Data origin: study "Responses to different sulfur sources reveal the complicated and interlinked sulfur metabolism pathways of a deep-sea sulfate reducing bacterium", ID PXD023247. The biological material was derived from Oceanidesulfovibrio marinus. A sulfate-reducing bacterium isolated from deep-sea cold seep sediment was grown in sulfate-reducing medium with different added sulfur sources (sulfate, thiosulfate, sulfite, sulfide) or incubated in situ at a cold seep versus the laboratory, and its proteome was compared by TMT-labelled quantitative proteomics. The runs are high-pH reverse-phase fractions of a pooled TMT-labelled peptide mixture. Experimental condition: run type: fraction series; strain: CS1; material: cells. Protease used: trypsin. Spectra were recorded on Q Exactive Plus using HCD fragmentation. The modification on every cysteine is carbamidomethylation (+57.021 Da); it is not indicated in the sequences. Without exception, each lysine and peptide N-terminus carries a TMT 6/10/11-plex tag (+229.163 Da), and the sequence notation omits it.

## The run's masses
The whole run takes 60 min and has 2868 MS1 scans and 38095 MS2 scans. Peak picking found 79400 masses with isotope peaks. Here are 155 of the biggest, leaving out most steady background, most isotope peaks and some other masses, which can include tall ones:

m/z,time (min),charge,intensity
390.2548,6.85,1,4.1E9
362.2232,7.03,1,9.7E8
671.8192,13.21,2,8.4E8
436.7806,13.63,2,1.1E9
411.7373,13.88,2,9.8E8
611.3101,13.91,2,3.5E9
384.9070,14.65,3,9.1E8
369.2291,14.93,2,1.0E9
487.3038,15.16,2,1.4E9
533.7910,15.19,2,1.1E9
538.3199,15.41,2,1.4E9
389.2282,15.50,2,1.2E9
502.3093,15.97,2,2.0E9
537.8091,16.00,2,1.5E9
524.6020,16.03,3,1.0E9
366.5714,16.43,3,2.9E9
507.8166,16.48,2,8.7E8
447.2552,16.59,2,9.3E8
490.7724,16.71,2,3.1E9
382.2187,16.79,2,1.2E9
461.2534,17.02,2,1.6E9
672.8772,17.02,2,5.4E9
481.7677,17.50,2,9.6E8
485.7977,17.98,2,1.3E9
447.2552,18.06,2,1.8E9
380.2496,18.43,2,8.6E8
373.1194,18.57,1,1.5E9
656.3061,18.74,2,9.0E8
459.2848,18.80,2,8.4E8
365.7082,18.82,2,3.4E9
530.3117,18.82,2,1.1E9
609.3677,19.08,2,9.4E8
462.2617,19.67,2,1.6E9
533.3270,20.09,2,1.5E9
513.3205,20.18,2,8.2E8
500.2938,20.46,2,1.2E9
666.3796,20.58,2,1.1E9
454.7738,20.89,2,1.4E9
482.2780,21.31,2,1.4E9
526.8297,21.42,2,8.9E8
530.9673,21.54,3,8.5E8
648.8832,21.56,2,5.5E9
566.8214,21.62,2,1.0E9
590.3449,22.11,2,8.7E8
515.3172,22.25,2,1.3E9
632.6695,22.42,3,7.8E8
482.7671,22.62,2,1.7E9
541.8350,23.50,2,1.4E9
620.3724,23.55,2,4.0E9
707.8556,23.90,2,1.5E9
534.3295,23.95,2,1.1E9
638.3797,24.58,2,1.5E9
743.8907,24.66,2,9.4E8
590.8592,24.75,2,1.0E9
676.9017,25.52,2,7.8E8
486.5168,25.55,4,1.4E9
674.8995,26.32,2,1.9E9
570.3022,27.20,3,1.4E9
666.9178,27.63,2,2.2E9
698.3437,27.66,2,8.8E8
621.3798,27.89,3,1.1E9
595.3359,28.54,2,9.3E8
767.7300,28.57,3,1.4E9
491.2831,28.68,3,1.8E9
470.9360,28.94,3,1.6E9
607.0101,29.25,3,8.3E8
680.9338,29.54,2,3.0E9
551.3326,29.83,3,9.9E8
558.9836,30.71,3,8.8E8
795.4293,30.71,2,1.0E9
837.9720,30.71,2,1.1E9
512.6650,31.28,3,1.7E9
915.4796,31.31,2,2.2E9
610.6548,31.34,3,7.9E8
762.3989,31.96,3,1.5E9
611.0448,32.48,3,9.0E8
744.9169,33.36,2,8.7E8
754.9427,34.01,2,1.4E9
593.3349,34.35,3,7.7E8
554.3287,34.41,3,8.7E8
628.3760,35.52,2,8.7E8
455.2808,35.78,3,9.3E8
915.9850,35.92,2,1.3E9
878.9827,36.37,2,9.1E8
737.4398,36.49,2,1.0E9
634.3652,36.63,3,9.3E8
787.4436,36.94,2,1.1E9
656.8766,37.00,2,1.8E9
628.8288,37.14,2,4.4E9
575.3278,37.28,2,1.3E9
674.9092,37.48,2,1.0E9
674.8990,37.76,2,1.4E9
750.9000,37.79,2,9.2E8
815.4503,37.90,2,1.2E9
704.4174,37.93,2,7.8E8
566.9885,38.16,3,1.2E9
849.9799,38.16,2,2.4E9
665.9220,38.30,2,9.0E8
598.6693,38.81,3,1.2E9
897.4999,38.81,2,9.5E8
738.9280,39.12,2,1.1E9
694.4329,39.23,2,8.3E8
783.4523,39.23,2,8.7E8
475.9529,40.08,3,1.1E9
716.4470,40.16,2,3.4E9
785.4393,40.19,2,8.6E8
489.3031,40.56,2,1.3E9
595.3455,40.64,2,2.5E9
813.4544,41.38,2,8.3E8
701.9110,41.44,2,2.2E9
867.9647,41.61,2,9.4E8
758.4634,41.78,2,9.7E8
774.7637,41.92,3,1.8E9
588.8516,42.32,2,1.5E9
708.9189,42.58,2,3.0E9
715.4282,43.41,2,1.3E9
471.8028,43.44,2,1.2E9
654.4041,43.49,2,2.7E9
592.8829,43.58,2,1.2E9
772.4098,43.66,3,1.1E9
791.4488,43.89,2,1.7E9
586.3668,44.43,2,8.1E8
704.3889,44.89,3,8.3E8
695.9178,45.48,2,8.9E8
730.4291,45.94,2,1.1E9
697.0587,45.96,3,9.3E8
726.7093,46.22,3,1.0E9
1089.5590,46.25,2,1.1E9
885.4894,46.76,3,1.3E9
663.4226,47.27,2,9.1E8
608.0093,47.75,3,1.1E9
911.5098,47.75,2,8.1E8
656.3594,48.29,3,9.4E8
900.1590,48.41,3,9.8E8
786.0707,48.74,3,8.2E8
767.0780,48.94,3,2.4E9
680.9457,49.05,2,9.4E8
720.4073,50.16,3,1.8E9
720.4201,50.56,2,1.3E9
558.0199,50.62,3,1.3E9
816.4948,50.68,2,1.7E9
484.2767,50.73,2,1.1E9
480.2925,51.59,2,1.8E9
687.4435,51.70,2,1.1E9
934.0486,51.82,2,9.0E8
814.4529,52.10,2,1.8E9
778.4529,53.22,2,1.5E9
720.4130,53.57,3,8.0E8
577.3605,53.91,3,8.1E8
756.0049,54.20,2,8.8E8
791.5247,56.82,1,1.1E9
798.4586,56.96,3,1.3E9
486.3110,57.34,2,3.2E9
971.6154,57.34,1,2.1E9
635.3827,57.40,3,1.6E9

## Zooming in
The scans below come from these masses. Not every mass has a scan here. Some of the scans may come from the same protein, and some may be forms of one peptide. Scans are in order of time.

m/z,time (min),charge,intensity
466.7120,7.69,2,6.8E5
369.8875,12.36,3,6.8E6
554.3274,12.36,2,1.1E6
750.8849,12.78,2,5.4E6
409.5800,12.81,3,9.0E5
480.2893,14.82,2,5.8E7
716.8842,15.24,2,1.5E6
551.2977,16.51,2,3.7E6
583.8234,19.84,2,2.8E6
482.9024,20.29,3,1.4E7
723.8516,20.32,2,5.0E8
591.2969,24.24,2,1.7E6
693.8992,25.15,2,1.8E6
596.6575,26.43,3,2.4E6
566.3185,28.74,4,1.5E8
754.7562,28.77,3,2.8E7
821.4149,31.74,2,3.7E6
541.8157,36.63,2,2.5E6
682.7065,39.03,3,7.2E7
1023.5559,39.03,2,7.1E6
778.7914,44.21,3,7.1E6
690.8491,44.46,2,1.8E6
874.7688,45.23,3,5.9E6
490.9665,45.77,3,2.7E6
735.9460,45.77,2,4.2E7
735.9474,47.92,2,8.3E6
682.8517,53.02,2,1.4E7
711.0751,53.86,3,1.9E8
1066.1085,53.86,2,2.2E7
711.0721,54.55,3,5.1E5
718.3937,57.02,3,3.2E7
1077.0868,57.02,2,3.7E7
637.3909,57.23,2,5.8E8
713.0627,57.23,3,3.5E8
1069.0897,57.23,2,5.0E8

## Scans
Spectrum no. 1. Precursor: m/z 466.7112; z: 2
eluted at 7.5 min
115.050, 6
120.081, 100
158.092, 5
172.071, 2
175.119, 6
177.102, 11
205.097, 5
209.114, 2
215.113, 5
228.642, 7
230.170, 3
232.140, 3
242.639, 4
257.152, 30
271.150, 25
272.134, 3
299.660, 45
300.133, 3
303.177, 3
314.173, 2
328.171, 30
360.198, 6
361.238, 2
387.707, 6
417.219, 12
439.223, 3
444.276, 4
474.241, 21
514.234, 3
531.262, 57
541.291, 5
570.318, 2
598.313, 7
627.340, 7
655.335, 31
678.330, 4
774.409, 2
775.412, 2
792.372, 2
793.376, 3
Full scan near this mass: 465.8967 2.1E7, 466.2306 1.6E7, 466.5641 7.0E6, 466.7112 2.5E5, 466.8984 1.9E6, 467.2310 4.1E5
Annotated peaks: -
Interpretation: not identified

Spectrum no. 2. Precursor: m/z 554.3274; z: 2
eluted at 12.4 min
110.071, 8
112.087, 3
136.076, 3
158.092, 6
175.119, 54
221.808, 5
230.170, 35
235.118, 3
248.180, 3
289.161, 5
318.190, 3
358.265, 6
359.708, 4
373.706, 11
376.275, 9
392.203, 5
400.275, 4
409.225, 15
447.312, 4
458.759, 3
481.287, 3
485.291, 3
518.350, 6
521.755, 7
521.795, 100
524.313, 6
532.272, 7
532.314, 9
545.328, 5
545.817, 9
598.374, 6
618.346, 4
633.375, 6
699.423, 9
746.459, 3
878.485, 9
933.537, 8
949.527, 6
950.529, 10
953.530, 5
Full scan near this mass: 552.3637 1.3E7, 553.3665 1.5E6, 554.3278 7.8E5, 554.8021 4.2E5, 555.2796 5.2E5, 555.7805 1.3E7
Annotated peaks:
175.12,y1 +R
409.23,y3 +PH
485.29,b3 +PGT
598.37,b4 +I
699.42,b5 +T
933.54,b7 +PH
158.09,y1-NH3
392.20,y3-NH3
545.82,prec-NH3++
110.07,imm. H
112.09,imm. R-NH3
230.17,tag ion
Interpretation: PGTITPHR
Assignment confidence: 95%

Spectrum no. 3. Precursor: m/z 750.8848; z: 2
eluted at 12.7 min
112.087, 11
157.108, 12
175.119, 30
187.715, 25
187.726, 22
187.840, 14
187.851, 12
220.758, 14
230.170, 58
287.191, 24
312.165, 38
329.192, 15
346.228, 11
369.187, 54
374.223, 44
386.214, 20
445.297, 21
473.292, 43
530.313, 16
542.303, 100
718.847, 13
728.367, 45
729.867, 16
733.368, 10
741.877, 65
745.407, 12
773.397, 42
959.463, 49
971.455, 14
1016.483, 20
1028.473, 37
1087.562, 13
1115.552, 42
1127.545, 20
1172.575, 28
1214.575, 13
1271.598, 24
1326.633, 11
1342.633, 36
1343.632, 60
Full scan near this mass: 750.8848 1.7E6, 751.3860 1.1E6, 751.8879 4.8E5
Annotated peaks:
175.12,y1 +R
329.19,y3 +PG
386.21,y4 +G
542.30,y6 +GV
728.37,y8 +GE
971.46,y11 +GGE
1028.47,y12 +G
1127.55,y13 +V
1214.58,y14 +S
287.19,b1 +G
374.22,b2 +S
473.29,b3 +V
530.31,b4 +G
773.40,b7 +GGE
959.46,b9 +GE
1016.48,b10 +G
1115.55,b11 +V
1172.58,b12 +G
157.11,y1-H2O
312.17,y3-NH3
369.19,y4-NH3
346.23,a2
445.30,a3
745.41,a7
1087.56,a11
741.88,prec-H2O++
112.09,imm. R-NH3
230.17,tag ion
Interpretation: GSVGGGEGEGVGPGR
Assignment confidence: 99%

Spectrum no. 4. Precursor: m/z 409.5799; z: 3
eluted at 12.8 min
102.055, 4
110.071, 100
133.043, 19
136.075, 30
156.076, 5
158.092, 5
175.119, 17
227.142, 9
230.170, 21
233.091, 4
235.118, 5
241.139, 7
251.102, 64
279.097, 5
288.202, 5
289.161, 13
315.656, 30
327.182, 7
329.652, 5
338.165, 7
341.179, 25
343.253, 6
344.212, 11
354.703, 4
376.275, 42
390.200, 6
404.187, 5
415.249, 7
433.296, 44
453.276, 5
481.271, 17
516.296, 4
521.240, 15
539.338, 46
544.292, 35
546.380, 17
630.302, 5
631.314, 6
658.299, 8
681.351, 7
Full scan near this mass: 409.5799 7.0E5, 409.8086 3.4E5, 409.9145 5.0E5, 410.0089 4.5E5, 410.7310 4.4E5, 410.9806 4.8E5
Annotated peaks:
376.28,y1 +K
433.30,y2 +G
546.38,y3 +L
344.21,b1 +N
415.25,b2 +A
544.29,b3 +E
681.35,b4 +H
341.18,b4++
516.30,a3
102.06,imm. E
110.07,imm. H
230.17,tag ion
Interpretation: NAEHLGK
Assignment confidence: 99%

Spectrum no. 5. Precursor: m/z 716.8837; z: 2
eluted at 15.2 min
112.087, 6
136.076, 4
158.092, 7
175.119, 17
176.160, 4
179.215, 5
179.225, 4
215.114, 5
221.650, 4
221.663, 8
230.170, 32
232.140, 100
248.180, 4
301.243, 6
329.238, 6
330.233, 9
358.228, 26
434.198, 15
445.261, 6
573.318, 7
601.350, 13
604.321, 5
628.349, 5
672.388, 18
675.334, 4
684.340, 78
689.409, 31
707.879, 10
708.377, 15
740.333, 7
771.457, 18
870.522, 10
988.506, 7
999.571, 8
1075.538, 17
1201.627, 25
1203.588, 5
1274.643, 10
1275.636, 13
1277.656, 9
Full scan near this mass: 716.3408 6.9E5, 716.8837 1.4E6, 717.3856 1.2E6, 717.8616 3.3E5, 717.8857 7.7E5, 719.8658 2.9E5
Annotated peaks:
175.12,y1 +R
232.14,y2 +G
434.20,y4 +SD
988.51,y10
1075.54,y11 +S
358.23,b1 +Q
445.26,b2 +S
573.32,b4 +GA
672.39,b5 +V
771.46,b6 +V
870.52,b7 +V
999.57,b8 +E
1201.63,b10 +SD
158.09,y1-NH3
215.11,y2-NH3
330.23,a1
707.88,prec-H2O++
708.38,prec-NH3++
112.09,imm. R-NH3
230.17,tag ion
Interpretation: QSGAVVVESDGR
Assignment confidence: 99%

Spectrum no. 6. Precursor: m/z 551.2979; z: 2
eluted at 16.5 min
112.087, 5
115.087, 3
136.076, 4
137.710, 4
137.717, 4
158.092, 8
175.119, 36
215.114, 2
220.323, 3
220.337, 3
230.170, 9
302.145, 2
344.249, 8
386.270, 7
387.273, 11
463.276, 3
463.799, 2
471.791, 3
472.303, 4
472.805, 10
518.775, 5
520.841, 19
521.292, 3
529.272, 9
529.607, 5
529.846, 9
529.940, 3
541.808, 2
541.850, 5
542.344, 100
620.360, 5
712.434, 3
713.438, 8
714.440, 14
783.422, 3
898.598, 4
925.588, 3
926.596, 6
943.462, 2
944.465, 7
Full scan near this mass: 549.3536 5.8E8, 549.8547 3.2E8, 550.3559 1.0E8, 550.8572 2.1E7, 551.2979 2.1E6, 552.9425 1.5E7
Annotated peaks:
175.12,y1 +R
521.29,b3 +AGY
620.36,b4 +V
783.42,b5 +Y
158.09,y1-NH3
215.11,y2-NH3
302.15,y3-NH3
112.09,imm. R-NH3
136.08,imm. Y
230.17,tag ion
Interpretation: AGYVYSGR
Assignment confidence: 98%

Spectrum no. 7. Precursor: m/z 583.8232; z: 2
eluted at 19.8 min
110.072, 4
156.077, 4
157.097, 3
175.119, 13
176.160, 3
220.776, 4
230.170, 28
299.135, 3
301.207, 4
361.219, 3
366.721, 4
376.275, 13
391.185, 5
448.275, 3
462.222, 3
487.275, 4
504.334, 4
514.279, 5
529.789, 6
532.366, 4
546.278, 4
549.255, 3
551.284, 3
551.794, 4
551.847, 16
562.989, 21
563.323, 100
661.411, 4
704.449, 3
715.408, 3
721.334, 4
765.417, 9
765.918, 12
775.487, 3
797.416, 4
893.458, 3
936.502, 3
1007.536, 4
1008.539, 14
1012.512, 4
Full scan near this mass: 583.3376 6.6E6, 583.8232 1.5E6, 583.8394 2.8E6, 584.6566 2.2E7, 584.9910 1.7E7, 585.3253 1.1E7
Annotated peaks:
175.12,y1 +R
361.22,y3 +SV
893.46,b6
230.17,tag ion
Interpretation: YGINESVR
Assignment confidence: 90%

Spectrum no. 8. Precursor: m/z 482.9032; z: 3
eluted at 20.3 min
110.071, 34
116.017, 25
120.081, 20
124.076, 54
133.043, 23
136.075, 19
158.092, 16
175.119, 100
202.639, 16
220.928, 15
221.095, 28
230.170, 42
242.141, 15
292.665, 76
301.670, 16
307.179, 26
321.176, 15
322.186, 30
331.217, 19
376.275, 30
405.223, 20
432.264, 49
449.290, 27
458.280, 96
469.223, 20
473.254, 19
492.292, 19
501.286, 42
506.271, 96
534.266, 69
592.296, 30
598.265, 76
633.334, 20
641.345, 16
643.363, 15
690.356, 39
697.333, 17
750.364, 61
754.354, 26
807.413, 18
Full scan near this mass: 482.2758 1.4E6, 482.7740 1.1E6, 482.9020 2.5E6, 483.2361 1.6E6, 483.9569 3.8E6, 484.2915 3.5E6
Annotated peaks:
175.12,y1 +R
322.19,y2 +F
469.22,y3 +M[Oxidation]
598.27,y4 +E
697.33,y5 +V
754.35,y6 +G
331.22,b1 +T
432.26,b2 +T
592.30,b3 +C
750.36,b5 +TG
158.09,y1-NH3
405.22,y3-CH4SO
534.27,y4-CH4SO
633.33,y5-CH4SO
690.36,y6-CH4SO
120.08,imm. F
133.04,imm. C(cam)
230.17,tag ion
Interpretation: TTCTGVEM[Oxidation]FR
Assignment confidence: 99%

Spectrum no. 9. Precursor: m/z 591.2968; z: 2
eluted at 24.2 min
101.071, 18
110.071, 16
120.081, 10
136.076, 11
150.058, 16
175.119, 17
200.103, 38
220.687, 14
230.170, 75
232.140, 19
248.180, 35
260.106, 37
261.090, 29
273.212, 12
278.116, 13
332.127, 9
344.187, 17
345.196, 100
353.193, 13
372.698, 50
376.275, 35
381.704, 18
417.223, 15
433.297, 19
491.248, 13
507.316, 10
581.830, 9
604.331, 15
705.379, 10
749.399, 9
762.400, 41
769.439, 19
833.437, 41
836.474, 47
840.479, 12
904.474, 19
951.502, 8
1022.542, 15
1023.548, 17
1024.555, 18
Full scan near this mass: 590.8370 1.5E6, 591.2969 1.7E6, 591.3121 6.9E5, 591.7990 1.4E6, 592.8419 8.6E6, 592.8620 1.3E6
Annotated peaks:
150.06,y1 +M
278.12,y2 +Q
491.25,b2 +NM[Oxidation]
604.33,b3 +I
705.38,b4 +T
762.40,b5 +G
833.44,b6 +A
904.47,b7 +A
260.11,y2-H2O
261.09,y2-NH3
332.13,y3-NH3
769.44,b6-CH4SO
840.48,b7-CH4SO
200.10,int. GAA
101.07,imm. Q
230.17,tag ion
Interpretation: NM[Oxidation]ITGAAQM
Assignment confidence: 99%

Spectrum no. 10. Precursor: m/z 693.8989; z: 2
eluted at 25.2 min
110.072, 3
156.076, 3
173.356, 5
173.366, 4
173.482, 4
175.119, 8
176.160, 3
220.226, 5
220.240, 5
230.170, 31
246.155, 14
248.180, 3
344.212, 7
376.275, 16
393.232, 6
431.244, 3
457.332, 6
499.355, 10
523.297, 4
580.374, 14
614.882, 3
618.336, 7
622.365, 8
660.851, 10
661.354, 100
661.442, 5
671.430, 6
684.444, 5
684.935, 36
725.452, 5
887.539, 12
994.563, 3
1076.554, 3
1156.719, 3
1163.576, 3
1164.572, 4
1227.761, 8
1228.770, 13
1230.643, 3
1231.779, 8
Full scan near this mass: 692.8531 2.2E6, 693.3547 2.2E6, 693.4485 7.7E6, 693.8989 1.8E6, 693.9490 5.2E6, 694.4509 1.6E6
Annotated peaks:
376.28,y1 +K
994.56,y7
393.23,b1 +Y
230.17,tag ion
Interpretation: YSLSETTK
Assignment confidence: 90%

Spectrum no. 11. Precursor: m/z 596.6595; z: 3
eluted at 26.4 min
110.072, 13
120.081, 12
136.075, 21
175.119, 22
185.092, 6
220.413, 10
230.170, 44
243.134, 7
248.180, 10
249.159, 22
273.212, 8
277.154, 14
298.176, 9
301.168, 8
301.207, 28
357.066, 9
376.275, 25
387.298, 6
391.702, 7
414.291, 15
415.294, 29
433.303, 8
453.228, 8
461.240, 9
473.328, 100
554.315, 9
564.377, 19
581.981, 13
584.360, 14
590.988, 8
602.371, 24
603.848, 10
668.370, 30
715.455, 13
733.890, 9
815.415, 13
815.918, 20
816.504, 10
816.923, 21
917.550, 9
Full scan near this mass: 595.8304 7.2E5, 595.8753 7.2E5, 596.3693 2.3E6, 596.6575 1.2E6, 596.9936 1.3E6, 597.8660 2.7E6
Annotated peaks:
175.12,y1 +R
453.23,y3 +MF
554.32,b6++
603.85,b7++ +V
668.37,b8++ +E
733.89,b9++ +M
120.08,imm. F
230.17,tag ion
Interpretation: KTTCTGVEMFR
Assignment confidence: 98%

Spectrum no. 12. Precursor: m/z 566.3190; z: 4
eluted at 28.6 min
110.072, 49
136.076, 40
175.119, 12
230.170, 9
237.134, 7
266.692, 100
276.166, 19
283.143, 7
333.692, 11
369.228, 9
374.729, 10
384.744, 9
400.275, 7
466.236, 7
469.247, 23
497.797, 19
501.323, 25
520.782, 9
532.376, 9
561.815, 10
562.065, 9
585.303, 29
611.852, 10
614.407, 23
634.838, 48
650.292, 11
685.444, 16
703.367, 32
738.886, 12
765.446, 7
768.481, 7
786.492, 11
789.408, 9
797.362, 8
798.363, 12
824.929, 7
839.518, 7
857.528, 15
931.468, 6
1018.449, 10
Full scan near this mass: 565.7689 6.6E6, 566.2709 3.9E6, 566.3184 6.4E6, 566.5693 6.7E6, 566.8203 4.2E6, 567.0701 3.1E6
Annotated peaks:
175.12,y1 +R
532.38,y2 +K
266.69,y2++
374.73,y4++ +TD
520.78,y6++ +YE
585.30,y7++ +E
634.84,y8++ +V
703.37,y9++ +H
469.25,y9+++
738.89,y10++ +A
789.41,y11++ +T
824.93,y12++ +A
400.28,b2 +GI
501.32,b3 +T
614.41,b4 +I
685.44,b5 +A
786.49,b6 +T
857.53,b7 +A
497.80,b8++ +H
611.85,b10++ +VE
768.48,b6-H2O
839.52,b7-H2O
561.82,prec-H2O++++
562.07,prec-NH3++++
237.13,int. HV
110.07,imm. H
136.08,imm. Y
230.17,tag ion
Interpretation: GITIATAHVEYETDKR
Assignment confidence: 99%

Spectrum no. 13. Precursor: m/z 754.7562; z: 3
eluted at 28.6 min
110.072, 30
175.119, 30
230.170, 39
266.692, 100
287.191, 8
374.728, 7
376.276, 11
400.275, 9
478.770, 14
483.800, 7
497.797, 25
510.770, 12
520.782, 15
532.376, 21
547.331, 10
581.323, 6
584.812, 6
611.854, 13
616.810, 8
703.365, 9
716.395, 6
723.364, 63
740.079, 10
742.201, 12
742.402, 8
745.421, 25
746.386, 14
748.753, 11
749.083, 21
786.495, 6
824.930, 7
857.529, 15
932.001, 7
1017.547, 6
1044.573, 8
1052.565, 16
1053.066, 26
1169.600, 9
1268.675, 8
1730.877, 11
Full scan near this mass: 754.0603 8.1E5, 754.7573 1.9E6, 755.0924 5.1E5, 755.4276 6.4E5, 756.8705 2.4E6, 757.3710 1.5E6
Same neutral mass as scan 12, in a different charge state and at about the same time. The peaks in common include scan 12's b10++, y1, y2, y2++, y4++, y6++, y9++ and y12++.
Annotated peaks:
175.12,y1 +R
532.38,y2 +K
266.69,y2++
374.73,y4++ +TD
520.78,y6++ +YE
1169.60,y7 +E
1268.68,y8 +V
703.37,y9++ +H
824.93,y12++ +ATA
932.00,y14++ +TI
287.19,b1 +G
400.28,b2 +I
786.50,b6
857.53,b7 +A
497.80,b8++ +H
547.33,b9++ +V
611.85,b10++ +E
1730.88,b14
1044.57,b15++ +K
748.75,prec-H2O+++
749.08,prec-NH3+++
110.07,imm. H
230.17,tag ion
Interpretation: GITIATAHVEYETDKR
Assignment confidence: 99%

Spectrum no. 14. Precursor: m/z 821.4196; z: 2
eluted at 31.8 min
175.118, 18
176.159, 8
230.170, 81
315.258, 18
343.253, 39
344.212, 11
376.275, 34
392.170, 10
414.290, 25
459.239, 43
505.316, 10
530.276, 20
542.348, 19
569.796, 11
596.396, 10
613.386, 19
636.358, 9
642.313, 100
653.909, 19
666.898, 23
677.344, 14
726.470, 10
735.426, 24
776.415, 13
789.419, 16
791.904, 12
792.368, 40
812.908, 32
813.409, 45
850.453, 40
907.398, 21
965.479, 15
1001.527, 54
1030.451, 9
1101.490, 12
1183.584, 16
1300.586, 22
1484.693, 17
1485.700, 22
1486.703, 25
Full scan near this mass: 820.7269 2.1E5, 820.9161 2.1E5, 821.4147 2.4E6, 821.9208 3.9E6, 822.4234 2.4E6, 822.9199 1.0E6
Annotated peaks:
376.28,y1 +K
505.32,y2 +E
636.36,y3 +M
735.43,y4 +V
850.45,y5 +D
965.48,y6 +N[Deamidated]
1183.58,y8 +AF
344.21,b1 +N
459.24,b2 +D
530.28,b3 +A
677.34,b4 +F
792.37,b5 +N[Deamidated]
907.40,b6 +D
230.17,tag ion
Interpretation: NDAFN[Deamidated]DVMEK
Assignment confidence: 90%

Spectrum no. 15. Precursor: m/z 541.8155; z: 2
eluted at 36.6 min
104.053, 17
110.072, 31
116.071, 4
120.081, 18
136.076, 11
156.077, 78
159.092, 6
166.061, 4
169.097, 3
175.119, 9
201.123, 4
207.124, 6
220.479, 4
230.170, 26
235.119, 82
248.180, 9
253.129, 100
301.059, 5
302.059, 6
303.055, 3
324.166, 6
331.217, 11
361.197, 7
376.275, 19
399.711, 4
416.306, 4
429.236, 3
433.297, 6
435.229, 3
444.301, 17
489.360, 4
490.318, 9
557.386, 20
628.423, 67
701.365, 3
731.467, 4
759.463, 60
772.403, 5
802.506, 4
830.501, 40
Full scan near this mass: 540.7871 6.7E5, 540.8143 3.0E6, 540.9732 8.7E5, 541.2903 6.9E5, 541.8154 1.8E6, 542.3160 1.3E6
Annotated peaks:
156.08,y1 +H
253.13,y2 +P
324.17,y3 +A
331.22,b1 +T
444.30,b2 +I
557.39,b3 +L
628.42,b4 +A
759.46,b5 +M
830.50,b6 +A
235.12,y2-H2O
416.31,a2
731.47,a5
802.51,a6
169.10,int. AP
104.05,imm. M
110.07,imm. H
230.17,tag ion
Interpretation: TILAMAPH
Assignment confidence: 99%

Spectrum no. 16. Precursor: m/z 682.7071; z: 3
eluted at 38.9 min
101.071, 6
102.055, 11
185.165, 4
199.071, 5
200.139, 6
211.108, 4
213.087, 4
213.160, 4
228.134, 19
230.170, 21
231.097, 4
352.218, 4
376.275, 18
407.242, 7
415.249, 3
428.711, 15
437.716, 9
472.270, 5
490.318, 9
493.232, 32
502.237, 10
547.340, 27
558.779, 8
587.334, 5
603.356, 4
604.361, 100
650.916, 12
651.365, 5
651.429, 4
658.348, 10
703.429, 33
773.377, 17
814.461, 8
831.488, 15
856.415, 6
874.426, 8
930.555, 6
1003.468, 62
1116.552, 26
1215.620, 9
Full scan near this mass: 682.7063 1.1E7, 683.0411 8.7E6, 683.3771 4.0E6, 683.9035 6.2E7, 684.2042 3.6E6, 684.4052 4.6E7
Annotated peaks:
376.28,y1 +K
490.32,y2 +N
547.34,y3 +G
604.36,y4 +G
703.43,y5 +V
352.22,y5++
831.49,y6 +Q
930.56,y7 +V
415.25,b2 +NA
472.27,b3 +G
658.35,b4 +W
773.38,b5 +D
874.43,b6 +T
1003.47,b7 +E
1116.55,b8 +I
1215.62,b9 +V
587.33,y4-NH3
814.46,y6-NH3
856.42,b6-H2O
185.17,int. IV-CO
200.14,int. VQ-CO
213.09,int. TE-H2O
213.16,int. IV
228.13,int. VQ
231.10,int. TE
101.07,imm. Q
102.06,imm. E
230.17,tag ion
Interpretation: NAGWDTEIVQVGGNK
Assignment confidence: 99%

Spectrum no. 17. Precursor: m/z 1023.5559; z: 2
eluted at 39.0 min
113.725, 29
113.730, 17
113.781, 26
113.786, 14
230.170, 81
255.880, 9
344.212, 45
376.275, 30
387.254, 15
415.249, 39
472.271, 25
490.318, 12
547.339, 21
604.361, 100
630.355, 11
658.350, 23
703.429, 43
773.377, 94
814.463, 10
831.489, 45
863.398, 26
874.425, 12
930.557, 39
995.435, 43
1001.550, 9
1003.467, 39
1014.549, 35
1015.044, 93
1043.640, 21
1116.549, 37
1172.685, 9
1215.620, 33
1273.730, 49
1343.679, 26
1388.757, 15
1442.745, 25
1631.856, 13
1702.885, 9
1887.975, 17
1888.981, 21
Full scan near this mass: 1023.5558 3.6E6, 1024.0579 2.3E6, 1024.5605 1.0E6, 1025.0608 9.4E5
The same neutral mass as scan 16, in a different charge state and at about the same time. Shared peaks include scan 16's b9, y1, y2, y3, y4, y5, y6 and y7.
Annotated peaks:
376.28,y1 +K
490.32,y2 +N
547.34,y3 +G
604.36,y4 +G
703.43,y5 +V
831.49,y6 +Q
930.56,y7 +V
1043.64,y8 +I
1172.69,y9 +E
1273.73,y10 +T
1388.76,y11 +D
1631.86,y13 +GW
1702.89,y14 +A
344.21,b1 +N
415.25,b2 +A
472.27,b3 +G
658.35,b4 +W
773.38,b5 +D
874.43,b6 +T
1003.47,b7 +E
1116.55,b8 +I
1215.62,b9 +V
1343.68,b10 +Q
1442.75,b11 +V
814.46,y6-NH3
387.25,a2
630.36,a4
1014.55,prec-H2O++
1015.04,prec-NH3++
230.17,tag ion
Interpretation: NAGWDTEIVQVGGNK
Assignment confidence: 99%

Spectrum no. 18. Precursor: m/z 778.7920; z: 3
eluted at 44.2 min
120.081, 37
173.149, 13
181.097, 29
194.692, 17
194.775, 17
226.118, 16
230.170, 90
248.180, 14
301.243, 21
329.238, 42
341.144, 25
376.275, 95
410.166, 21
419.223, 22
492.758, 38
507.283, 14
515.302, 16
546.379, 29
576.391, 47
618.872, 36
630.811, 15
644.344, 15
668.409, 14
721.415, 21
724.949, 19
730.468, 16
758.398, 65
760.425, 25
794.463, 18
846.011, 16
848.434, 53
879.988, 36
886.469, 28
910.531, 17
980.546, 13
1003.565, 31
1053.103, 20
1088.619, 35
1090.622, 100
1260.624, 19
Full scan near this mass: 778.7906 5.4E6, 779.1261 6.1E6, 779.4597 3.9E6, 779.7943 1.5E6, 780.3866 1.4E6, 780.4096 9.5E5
Annotated peaks:
376.28,y1 +K
576.39,y3 +TV
618.87,y7++
668.41,y8++ +V
724.95,y9++ +I
846.01,y11++ +IE
910.53,y12++ +E
1003.57,y14++ +GE
329.24,b1 +V
515.30,b3 +GE
644.34,b4 +E
886.47,b6 +IE
879.99,b12++
301.24,a1
230.17,tag ion
Interpretation: VGEEIEIVGMKDTVK
Assignment confidence: 99%

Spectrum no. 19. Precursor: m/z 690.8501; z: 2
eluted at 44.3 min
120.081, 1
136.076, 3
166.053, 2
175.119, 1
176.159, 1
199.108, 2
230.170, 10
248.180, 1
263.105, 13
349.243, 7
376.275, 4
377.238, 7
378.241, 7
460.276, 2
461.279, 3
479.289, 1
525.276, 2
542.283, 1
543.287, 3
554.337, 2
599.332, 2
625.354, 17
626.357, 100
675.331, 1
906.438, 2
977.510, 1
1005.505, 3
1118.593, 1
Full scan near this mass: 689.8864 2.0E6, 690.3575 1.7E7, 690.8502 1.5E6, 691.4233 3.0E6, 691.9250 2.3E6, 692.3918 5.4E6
Annotated peaks:
166.05,y1 +M[Oxidation]
263.11,y2 +P
906.44,b6
1005.51,b7 +V
1118.59,b8 +L
199.11,y2-CH4SO
977.51,a7
230.17,tag ion
Interpretation: NITMCGVLPM[Oxidation]
Assignment confidence: 75%
Not ruled out: something unlisted (25%)

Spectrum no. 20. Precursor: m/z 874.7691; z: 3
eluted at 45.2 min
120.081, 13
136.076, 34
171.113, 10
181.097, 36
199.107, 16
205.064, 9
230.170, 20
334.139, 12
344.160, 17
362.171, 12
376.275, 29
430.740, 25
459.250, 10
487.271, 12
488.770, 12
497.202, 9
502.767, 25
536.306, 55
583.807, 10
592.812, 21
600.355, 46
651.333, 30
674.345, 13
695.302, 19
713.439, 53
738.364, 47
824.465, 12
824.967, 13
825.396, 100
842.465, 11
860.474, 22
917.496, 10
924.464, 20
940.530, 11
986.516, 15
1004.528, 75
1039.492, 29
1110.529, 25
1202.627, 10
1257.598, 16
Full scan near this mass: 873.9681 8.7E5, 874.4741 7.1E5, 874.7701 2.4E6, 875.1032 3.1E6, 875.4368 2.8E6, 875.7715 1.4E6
Annotated peaks:
376.28,y1 +K
536.31,y2 +C
651.33,y3 +D
738.36,y4 +S
825.40,y5 +S
924.46,y6 +V
1039.49,y7 +D
1110.53,y8 +A
1257.60,y9 +F
487.27,b3 +ADA
600.36,b4 +I
713.44,b5 +I
860.47,b6 +M[Oxidation]
917.50,b7 +G
1004.53,b8 +S
1202.63,b10 +PT
842.47,b6-H2O
940.53,b8-CH4SO
986.52,b8-H2O
171.11,int. PT-CO
181.10,int. PT-H2O
199.11,int. PT
205.06,int. M[Oxidation]G
334.14,int. FAD
344.16,int. PTY-H2O
362.17,int. PTY
497.20,int. YFAD
695.30,int. PTYFAD
120.08,imm. F
136.08,imm. Y
230.17,tag ion
Interpretation: ADAIIM[Oxidation]GSPTYFADVSSDCK
Assignment confidence: 99%

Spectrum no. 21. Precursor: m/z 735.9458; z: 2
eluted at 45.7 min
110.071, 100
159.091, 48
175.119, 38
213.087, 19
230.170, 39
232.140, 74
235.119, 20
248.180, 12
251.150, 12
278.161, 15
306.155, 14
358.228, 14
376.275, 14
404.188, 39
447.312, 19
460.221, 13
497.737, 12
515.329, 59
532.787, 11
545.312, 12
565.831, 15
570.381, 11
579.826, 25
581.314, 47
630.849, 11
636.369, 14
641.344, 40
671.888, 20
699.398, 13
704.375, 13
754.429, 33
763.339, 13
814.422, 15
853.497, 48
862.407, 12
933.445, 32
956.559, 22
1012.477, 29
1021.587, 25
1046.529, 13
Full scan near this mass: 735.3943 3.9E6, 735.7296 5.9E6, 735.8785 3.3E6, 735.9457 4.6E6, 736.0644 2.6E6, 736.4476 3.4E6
Annotated peaks:
175.12,y1 +R
515.33,y5
358.23,b2 +AG
570.38,b4 +LV
956.56,b8
230.17,tag ion
Interpretation: AGLVSIAN[Deamidated]GGLLR
Assignment confidence: 55%
Not ruled out: something unlisted (45%)

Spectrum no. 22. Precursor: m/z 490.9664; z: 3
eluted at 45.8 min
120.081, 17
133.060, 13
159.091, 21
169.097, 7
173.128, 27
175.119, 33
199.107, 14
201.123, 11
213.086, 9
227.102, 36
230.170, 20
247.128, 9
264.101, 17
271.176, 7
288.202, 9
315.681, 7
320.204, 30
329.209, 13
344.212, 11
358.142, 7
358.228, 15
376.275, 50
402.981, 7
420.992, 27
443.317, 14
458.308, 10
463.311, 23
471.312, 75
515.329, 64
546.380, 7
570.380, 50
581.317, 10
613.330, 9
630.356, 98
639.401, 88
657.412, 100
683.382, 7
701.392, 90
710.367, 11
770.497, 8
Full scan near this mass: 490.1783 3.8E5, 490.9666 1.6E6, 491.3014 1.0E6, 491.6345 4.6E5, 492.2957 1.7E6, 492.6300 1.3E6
Annotated peaks:
175.12,y1 +R
288.20,y2 +L
458.31,y4 +GL
515.33,y5 +G
630.36,y6 +N[Deamidated]
315.68,y6++
701.39,y7 +A
358.23,b2 +AG
471.31,b3 +L
570.38,b4 +V
657.41,b5 +S
770.50,b6 +I
271.18,y2-NH3
613.33,y6-NH3
639.40,b5-H2O
443.32,a3
173.13,int. SI-CO
201.12,int. SI
230.17,tag ion
Interpretation: AGLVSIAN[Deamidated]GGLLR
Assignment confidence: 99%

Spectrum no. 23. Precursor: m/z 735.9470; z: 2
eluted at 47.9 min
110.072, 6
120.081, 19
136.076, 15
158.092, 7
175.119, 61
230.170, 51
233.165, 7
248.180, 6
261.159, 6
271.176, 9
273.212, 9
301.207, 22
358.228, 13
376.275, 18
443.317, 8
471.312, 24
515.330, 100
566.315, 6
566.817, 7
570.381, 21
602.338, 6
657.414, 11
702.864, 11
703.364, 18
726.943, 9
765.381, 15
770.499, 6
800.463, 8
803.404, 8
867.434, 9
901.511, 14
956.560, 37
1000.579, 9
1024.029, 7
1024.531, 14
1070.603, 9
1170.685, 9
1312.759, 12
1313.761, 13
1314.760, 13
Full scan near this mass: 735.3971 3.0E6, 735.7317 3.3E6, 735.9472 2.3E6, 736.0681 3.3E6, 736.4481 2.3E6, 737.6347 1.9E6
The same neutral mass as scan 22, in a different charge state, but 2 min later. The peaks in common include scan 22's b2, b3, b4, b5, b6, y1 and y5.
Annotated peaks:
175.12,y1 +R
515.33,y5
901.51,y9
1000.58,y10 +V
1170.69,y12 +GL
301.21,b1 +A
358.23,b2 +G
471.31,b3 +L
570.38,b4 +V
657.41,b5 +S
770.50,b6 +I
956.56,b8 +AN[Deamidated]
1070.60,b10 +GG
158.09,y1-NH3
271.18,y2-NH3
273.21,a1
443.32,a3
726.94,prec-H2O++
230.17,tag ion
Interpretation: AGLVSIAN[Deamidated]GGLLR
Assignment confidence: 99%

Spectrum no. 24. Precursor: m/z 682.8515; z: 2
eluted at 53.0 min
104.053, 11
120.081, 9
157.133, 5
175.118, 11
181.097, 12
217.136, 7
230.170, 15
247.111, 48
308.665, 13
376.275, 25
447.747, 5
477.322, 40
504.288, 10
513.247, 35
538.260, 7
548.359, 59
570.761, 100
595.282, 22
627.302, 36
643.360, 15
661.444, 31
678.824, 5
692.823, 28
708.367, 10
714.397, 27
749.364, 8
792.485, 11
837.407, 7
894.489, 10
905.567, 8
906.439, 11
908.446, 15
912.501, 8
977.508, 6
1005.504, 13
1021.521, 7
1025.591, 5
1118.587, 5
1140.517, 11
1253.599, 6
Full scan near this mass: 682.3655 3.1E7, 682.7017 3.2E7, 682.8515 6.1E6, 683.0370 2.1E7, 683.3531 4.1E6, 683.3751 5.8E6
Annotated peaks:
247.11,y2 +PM
906.44,b6
1005.50,b7 +V
1118.59,b8 +L
977.51,a7
104.05,imm. M
230.17,tag ion
Interpretation: NITMCGVLPM
Assignment confidence: 45%
Not ruled out: something unlisted (55%)

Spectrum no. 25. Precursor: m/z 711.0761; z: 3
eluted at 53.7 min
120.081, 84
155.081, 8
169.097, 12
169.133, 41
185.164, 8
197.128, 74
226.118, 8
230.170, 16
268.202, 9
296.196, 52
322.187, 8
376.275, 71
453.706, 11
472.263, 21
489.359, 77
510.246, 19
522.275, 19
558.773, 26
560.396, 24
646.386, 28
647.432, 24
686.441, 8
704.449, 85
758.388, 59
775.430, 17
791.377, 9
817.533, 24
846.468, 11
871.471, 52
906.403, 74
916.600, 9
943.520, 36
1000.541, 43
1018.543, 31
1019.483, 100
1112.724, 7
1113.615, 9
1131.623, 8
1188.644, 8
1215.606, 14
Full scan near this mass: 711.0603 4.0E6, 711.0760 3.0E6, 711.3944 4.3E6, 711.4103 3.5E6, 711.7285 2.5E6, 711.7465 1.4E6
Annotated peaks:
376.28,y1 +K
489.36,y2 +L
560.40,y3 +A
647.43,y4 +S
704.45,y5 +G
817.53,y6 +L
916.60,y7 +V
1112.72,y9 +PV
522.28,b2 +EY
791.38,b5 +PGD
906.40,b6 +D
1019.48,b7 +I
1215.61,b9 +PV
686.44,y5-H2O
155.08,int. PG
169.13,int. PV-CO
197.13,int. PV
296.20,int. PVV
230.17,tag ion
Interpretation: EYPGDDIPVVLGSALK
Assignment confidence: 99%

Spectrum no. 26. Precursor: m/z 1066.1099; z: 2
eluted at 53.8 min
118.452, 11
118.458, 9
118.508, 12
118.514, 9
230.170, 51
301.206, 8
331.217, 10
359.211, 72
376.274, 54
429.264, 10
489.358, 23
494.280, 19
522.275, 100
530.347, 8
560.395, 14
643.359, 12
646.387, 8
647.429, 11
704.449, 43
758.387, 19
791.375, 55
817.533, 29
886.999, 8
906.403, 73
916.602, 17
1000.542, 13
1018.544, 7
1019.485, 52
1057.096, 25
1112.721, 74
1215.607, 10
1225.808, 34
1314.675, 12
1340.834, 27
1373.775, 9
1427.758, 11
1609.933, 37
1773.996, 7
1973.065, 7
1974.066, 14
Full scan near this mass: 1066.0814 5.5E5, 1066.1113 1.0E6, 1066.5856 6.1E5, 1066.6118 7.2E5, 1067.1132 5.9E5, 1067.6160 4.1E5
The same neutral mass as scan 25, at another charge and at about the same time. Shared peaks include scan 25's y1, y2, y3, y4, y5, y6, y7 and y9.
Annotated peaks:
376.27,y1 +K
489.36,y2 +L
560.40,y3 +A
647.43,y4 +S
704.45,y5 +G
817.53,y6 +L
916.60,y7 +V
1112.72,y9 +PV
1225.81,y10 +I
1340.83,y11 +D
1609.93,y14 +PGD
887.00,y15++ +Y
359.21,b1 +E
522.28,b2 +Y
791.38,b5 +PGD
906.40,b6 +D
1019.49,b7 +I
1215.61,b9 +PV
1314.68,b10 +V
1427.76,b11 +L
331.22,a1
494.28,a2
1057.10,prec-H2O++
230.17,tag ion
Interpretation: EYPGDDIPVVLGSALK
Assignment confidence: 99%

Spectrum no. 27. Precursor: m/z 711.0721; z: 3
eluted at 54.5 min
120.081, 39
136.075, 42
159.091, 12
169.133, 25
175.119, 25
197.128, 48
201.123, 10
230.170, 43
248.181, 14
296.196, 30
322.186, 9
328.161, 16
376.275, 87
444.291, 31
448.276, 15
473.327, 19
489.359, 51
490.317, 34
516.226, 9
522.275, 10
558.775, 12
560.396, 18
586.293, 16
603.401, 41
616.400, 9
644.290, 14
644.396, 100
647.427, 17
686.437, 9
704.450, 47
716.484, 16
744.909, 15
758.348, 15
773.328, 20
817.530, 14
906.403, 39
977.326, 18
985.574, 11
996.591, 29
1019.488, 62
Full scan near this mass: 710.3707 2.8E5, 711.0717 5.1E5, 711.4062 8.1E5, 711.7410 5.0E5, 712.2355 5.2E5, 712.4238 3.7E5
The same neutral mass as scan 26, at another charge. Recurring here: scan 26's b6, b7, y1, y2, y3, y4, y5 and y6.
Annotated peaks:
376.28,y1 +K
489.36,y2 +L
560.40,y3 +A
647.43,y4 +S
704.45,y5 +G
817.53,y6 +L
522.28,b2 +EY
906.40,b6
1019.49,b7 +I
686.44,y5-H2O
296.20,int. PVV
136.08,imm. Y
230.17,tag ion
Interpretation: EYPGDDIPVVLGSALK
Assignment confidence: 99%

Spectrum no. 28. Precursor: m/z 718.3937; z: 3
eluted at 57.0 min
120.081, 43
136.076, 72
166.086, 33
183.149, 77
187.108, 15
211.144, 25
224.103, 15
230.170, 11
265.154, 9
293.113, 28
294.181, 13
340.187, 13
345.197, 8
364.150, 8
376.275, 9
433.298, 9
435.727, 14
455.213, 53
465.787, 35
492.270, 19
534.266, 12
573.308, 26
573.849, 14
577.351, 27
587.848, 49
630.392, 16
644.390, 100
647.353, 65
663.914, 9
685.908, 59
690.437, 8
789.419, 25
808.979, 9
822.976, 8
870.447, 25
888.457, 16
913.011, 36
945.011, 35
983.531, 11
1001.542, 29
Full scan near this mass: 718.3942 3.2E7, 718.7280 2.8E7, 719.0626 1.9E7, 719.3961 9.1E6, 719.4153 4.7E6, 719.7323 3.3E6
Annotated peaks:
166.09,y1 +F
265.15,y2 +V
345.20,b1 +D
573.31,b3 +ID
465.79,b4++ +K
587.85,b6++ +PF
644.39,b7++ +L
822.98,b10++ +M[Oxidation]PI
945.01,b12++ +ED
340.19,int. PIE
455.21,int. PIED
120.08,imm. F
230.17,tag ion
Interpretation: DIDKPFLM[Oxidation]PIEDVF
Assignment confidence: 98%

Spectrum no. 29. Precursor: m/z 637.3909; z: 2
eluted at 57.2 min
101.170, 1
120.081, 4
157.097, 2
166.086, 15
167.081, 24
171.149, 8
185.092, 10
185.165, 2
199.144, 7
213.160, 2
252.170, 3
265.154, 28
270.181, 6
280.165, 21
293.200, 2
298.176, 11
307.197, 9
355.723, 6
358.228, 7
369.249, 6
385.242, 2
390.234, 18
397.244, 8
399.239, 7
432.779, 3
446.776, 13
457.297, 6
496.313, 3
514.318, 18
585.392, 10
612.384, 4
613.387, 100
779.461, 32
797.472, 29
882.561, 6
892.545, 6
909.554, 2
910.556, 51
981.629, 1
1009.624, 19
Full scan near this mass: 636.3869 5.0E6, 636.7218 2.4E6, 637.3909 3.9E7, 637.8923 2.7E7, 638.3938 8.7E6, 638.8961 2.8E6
Annotated peaks:
166.09,y1 +F
265.15,y2 +V
358.23,b1 +Q
457.30,b2 +V
514.32,b3 +G
613.39,b4 +V
797.47,b6 +PS
910.56,b7 +L
1009.62,b8 +V
496.31,b3-H2O
779.46,b6-H2O
892.55,b7-H2O
585.39,a4
882.56,a7
981.63,a8
157.10,int. VG
167.08,int. PS-H2O
171.15,int. VV-CO
185.09,int. PS
185.17,int. LV-CO
199.14,int. VV
213.16,int. LV
280.17,int. PSL-H2O
298.18,int. PSL
397.24,int. VPSL
120.08,imm. F
Interpretation: QVGVPSLVVF
Assignment confidence: 99%

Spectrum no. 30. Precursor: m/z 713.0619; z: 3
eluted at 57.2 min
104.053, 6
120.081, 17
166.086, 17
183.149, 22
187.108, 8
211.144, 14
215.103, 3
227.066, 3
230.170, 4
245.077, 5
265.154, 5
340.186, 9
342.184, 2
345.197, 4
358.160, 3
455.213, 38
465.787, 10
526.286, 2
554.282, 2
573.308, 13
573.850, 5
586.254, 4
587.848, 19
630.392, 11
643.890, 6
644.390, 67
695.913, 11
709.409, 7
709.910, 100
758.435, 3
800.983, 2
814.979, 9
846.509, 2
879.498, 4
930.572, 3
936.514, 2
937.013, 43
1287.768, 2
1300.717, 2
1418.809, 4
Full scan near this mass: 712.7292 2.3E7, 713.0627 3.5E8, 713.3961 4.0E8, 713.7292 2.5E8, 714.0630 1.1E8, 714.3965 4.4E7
Against scan 28, this peptide measures about 16.00 Da lighter. Shared peaks include scan 28's b1, b3, b4++, b6++, b7++, y1 and y2. Shifted by that mass, divided by the ion's charge: that scan's b10++ to 814.98, b12++ to 937.01.
Annotated peaks:
166.09,y1 +F
265.15,y2 +V
345.20,b1 +D
573.31,b3 +ID
930.57,b4 +K
465.79,b4++
587.85,b6++ +PF
1287.77,b7 +L
644.39,b7++
1418.81,b8 +M
709.91,b8++
758.44,b9++ +P
814.98,b10++ +I
879.50,b11++ +E
937.01,b12++ +D
183.15,int. PI-CO
187.11,int. DV-CO
211.14,int. PI
215.10,int. DV
227.07,int. ED-H2O
245.08,int. ED
340.19,int. PIE
342.18,int. LMP
358.16,int. IED
455.21,int. PIED
554.28,int. PIEDV
104.05,imm. M
120.08,imm. F
230.17,tag ion
Interpretation: DIDKPFLMPIEDVF
Assignment confidence: 99%

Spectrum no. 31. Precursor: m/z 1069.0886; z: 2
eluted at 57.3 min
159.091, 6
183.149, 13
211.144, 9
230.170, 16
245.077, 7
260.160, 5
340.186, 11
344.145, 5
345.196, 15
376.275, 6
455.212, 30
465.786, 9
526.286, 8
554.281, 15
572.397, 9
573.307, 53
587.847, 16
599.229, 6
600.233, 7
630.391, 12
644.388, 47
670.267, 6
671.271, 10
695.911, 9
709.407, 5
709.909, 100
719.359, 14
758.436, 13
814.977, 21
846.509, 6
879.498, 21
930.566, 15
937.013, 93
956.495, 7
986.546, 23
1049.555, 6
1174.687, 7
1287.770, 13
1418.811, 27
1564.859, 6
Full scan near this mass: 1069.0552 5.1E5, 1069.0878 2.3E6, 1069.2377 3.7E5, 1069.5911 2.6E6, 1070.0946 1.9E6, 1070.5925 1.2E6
The same neutral mass as scan 30, at another charge and at about the same time. Shared peaks include that scan's b7, b7++, b8, b8++, b9++, b10++, b11++ and b12++.
Annotated peaks:
719.36,y6
1564.86,y11
345.20,b1 +D
573.31,b3 +ID
930.57,b4 +K
1174.69,b6 +PF
1287.77,b7 +L
644.39,b7++
1418.81,b8 +M
709.91,b8++
758.44,b9++ +P
814.98,b10++ +I
879.50,b11++ +E
937.01,b12++ +D
986.55,b13++ +V
183.15,int. PI-CO
211.14,int. PI
245.08,int. ED
340.19,int. PIE
344.15,int. EDV
455.21,int. PIED
554.28,int. PIEDV
230.17,tag ion
Interpretation: DIDKPFLMPIEDVF
Assignment confidence: 99%

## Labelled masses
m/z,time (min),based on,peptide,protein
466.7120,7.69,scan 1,unlabelled,-
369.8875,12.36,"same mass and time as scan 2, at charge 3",PGTITPHR,tuf
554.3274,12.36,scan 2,PGTITPHR,tuf
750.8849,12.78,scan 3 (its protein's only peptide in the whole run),GSVGGGEGEGVGPGR,TonB family protein (A0A6P1ZK13) (rests on one peptide)
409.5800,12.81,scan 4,NAEHLGK,Flavodoxin family protein (A0A6P1ZI48)
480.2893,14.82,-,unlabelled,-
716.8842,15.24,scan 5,QSGAVVVESDGR,ABC-type uncharacterized transport system domain-containing protein (A0ABX6NJS9)
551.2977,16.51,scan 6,AGYVYSGR,amrB
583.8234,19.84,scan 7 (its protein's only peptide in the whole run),YGINESVR,HD domain-containing protein (A0A6P1ZFM1) (rests on one peptide)
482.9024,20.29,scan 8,TTCTGVEM[Oxidation]FR,tuf
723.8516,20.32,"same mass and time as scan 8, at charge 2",TTCTGVEM[Oxidation]FR,tuf
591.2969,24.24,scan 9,NM[Oxidation]ITGAAQM,tuf
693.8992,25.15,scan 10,YSLSETTK,ABC-type uncharacterized transport system domain-containing protein (A0ABX6NJS9)
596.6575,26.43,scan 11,KTTCTGVEMFR,tuf
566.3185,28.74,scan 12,GITIATAHVEYETDKR,tuf
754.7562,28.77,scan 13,GITIATAHVEYETDKR,tuf
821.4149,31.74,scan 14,NDAFN[Deamidated]DVMEK,Flavodoxin family protein (A0A6P1ZI48)
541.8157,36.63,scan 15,TILAMAPH,amrB
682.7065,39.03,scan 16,NAGWDTEIVQVGGNK,Flavodoxin family protein (A0A6P1ZI48)
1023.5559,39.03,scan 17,NAGWDTEIVQVGGNK,Flavodoxin family protein (A0A6P1ZI48)
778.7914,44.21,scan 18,VGEEIEIVGMKDTVK,tuf
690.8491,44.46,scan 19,NITMCGVLPM[Oxidation] (uncertain),"amrB, if the peptide is right"
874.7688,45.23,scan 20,ADAIIM[Oxidation]GSPTYFADVSSDCK,Flavodoxin family protein (A0A6P1ZI48)
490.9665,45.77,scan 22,AGLVSIAN[Deamidated]GGLLR,Flavodoxin family protein (A0A6P1ZI48)
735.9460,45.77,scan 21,AGLVSIAN[Deamidated]GGLLR (uncertain),"Flavodoxin family protein (A0A6P1ZI48), if the peptide is right"
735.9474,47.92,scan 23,AGLVSIAN[Deamidated]GGLLR,Flavodoxin family protein (A0A6P1ZI48)
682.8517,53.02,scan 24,NITMCGVLPM (only a guess),"amrB, if the peptide is right"
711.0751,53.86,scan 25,EYPGDDIPVVLGSALK,tuf
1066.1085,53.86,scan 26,EYPGDDIPVVLGSALK,tuf
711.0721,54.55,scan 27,EYPGDDIPVVLGSALK,tuf
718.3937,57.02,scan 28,DIDKPFLM[Oxidation]PIEDVF,tuf
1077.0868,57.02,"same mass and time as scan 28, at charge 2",DIDKPFLM[Oxidation]PIEDVF,tuf
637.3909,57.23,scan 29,QVGVPSLVVF,tuf
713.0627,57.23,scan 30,DIDKPFLMPIEDVF,tuf
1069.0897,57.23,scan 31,DIDKPFLMPIEDVF,tuf

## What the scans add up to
- Scans 2, 8, 9, 11, 12, 13, 18, 25, 26, 27, 28, 29, 30 and 31: 9 peptides of Elongation factor Tu (tuf, A0ABX6NCX7). These scans cover residues 60-75, 91-99, 125-134, 162-177, 209-222, 242-266 and 299-306 of its 397 residues.
- Scans 4, 14, 16, 17, 20, 22 and 23: 5 peptides of Flavodoxin family protein (DQK91_06290, A0A6P1ZI48). These scans cover residues 29-43, 65-74, 78-97, 103-115 and 174-180 of its 203 residues. Scan 21 may belong here too.
- Scans 5 and 10: 2 peptides of ABC-type uncharacterized transport system domain-containing protein (E8L03_16260, A0ABX6NJS9). These scans cover residues 41-48 and 108-119 of its 485 residues.
- Scans 6 and 15: 2 peptides of MEMO1 family protein DQK91_09800 (amrB, A0A6P1ZI51). These scans cover residues 38-53 of its 273 residues. Scans 19 and 24 may belong here too.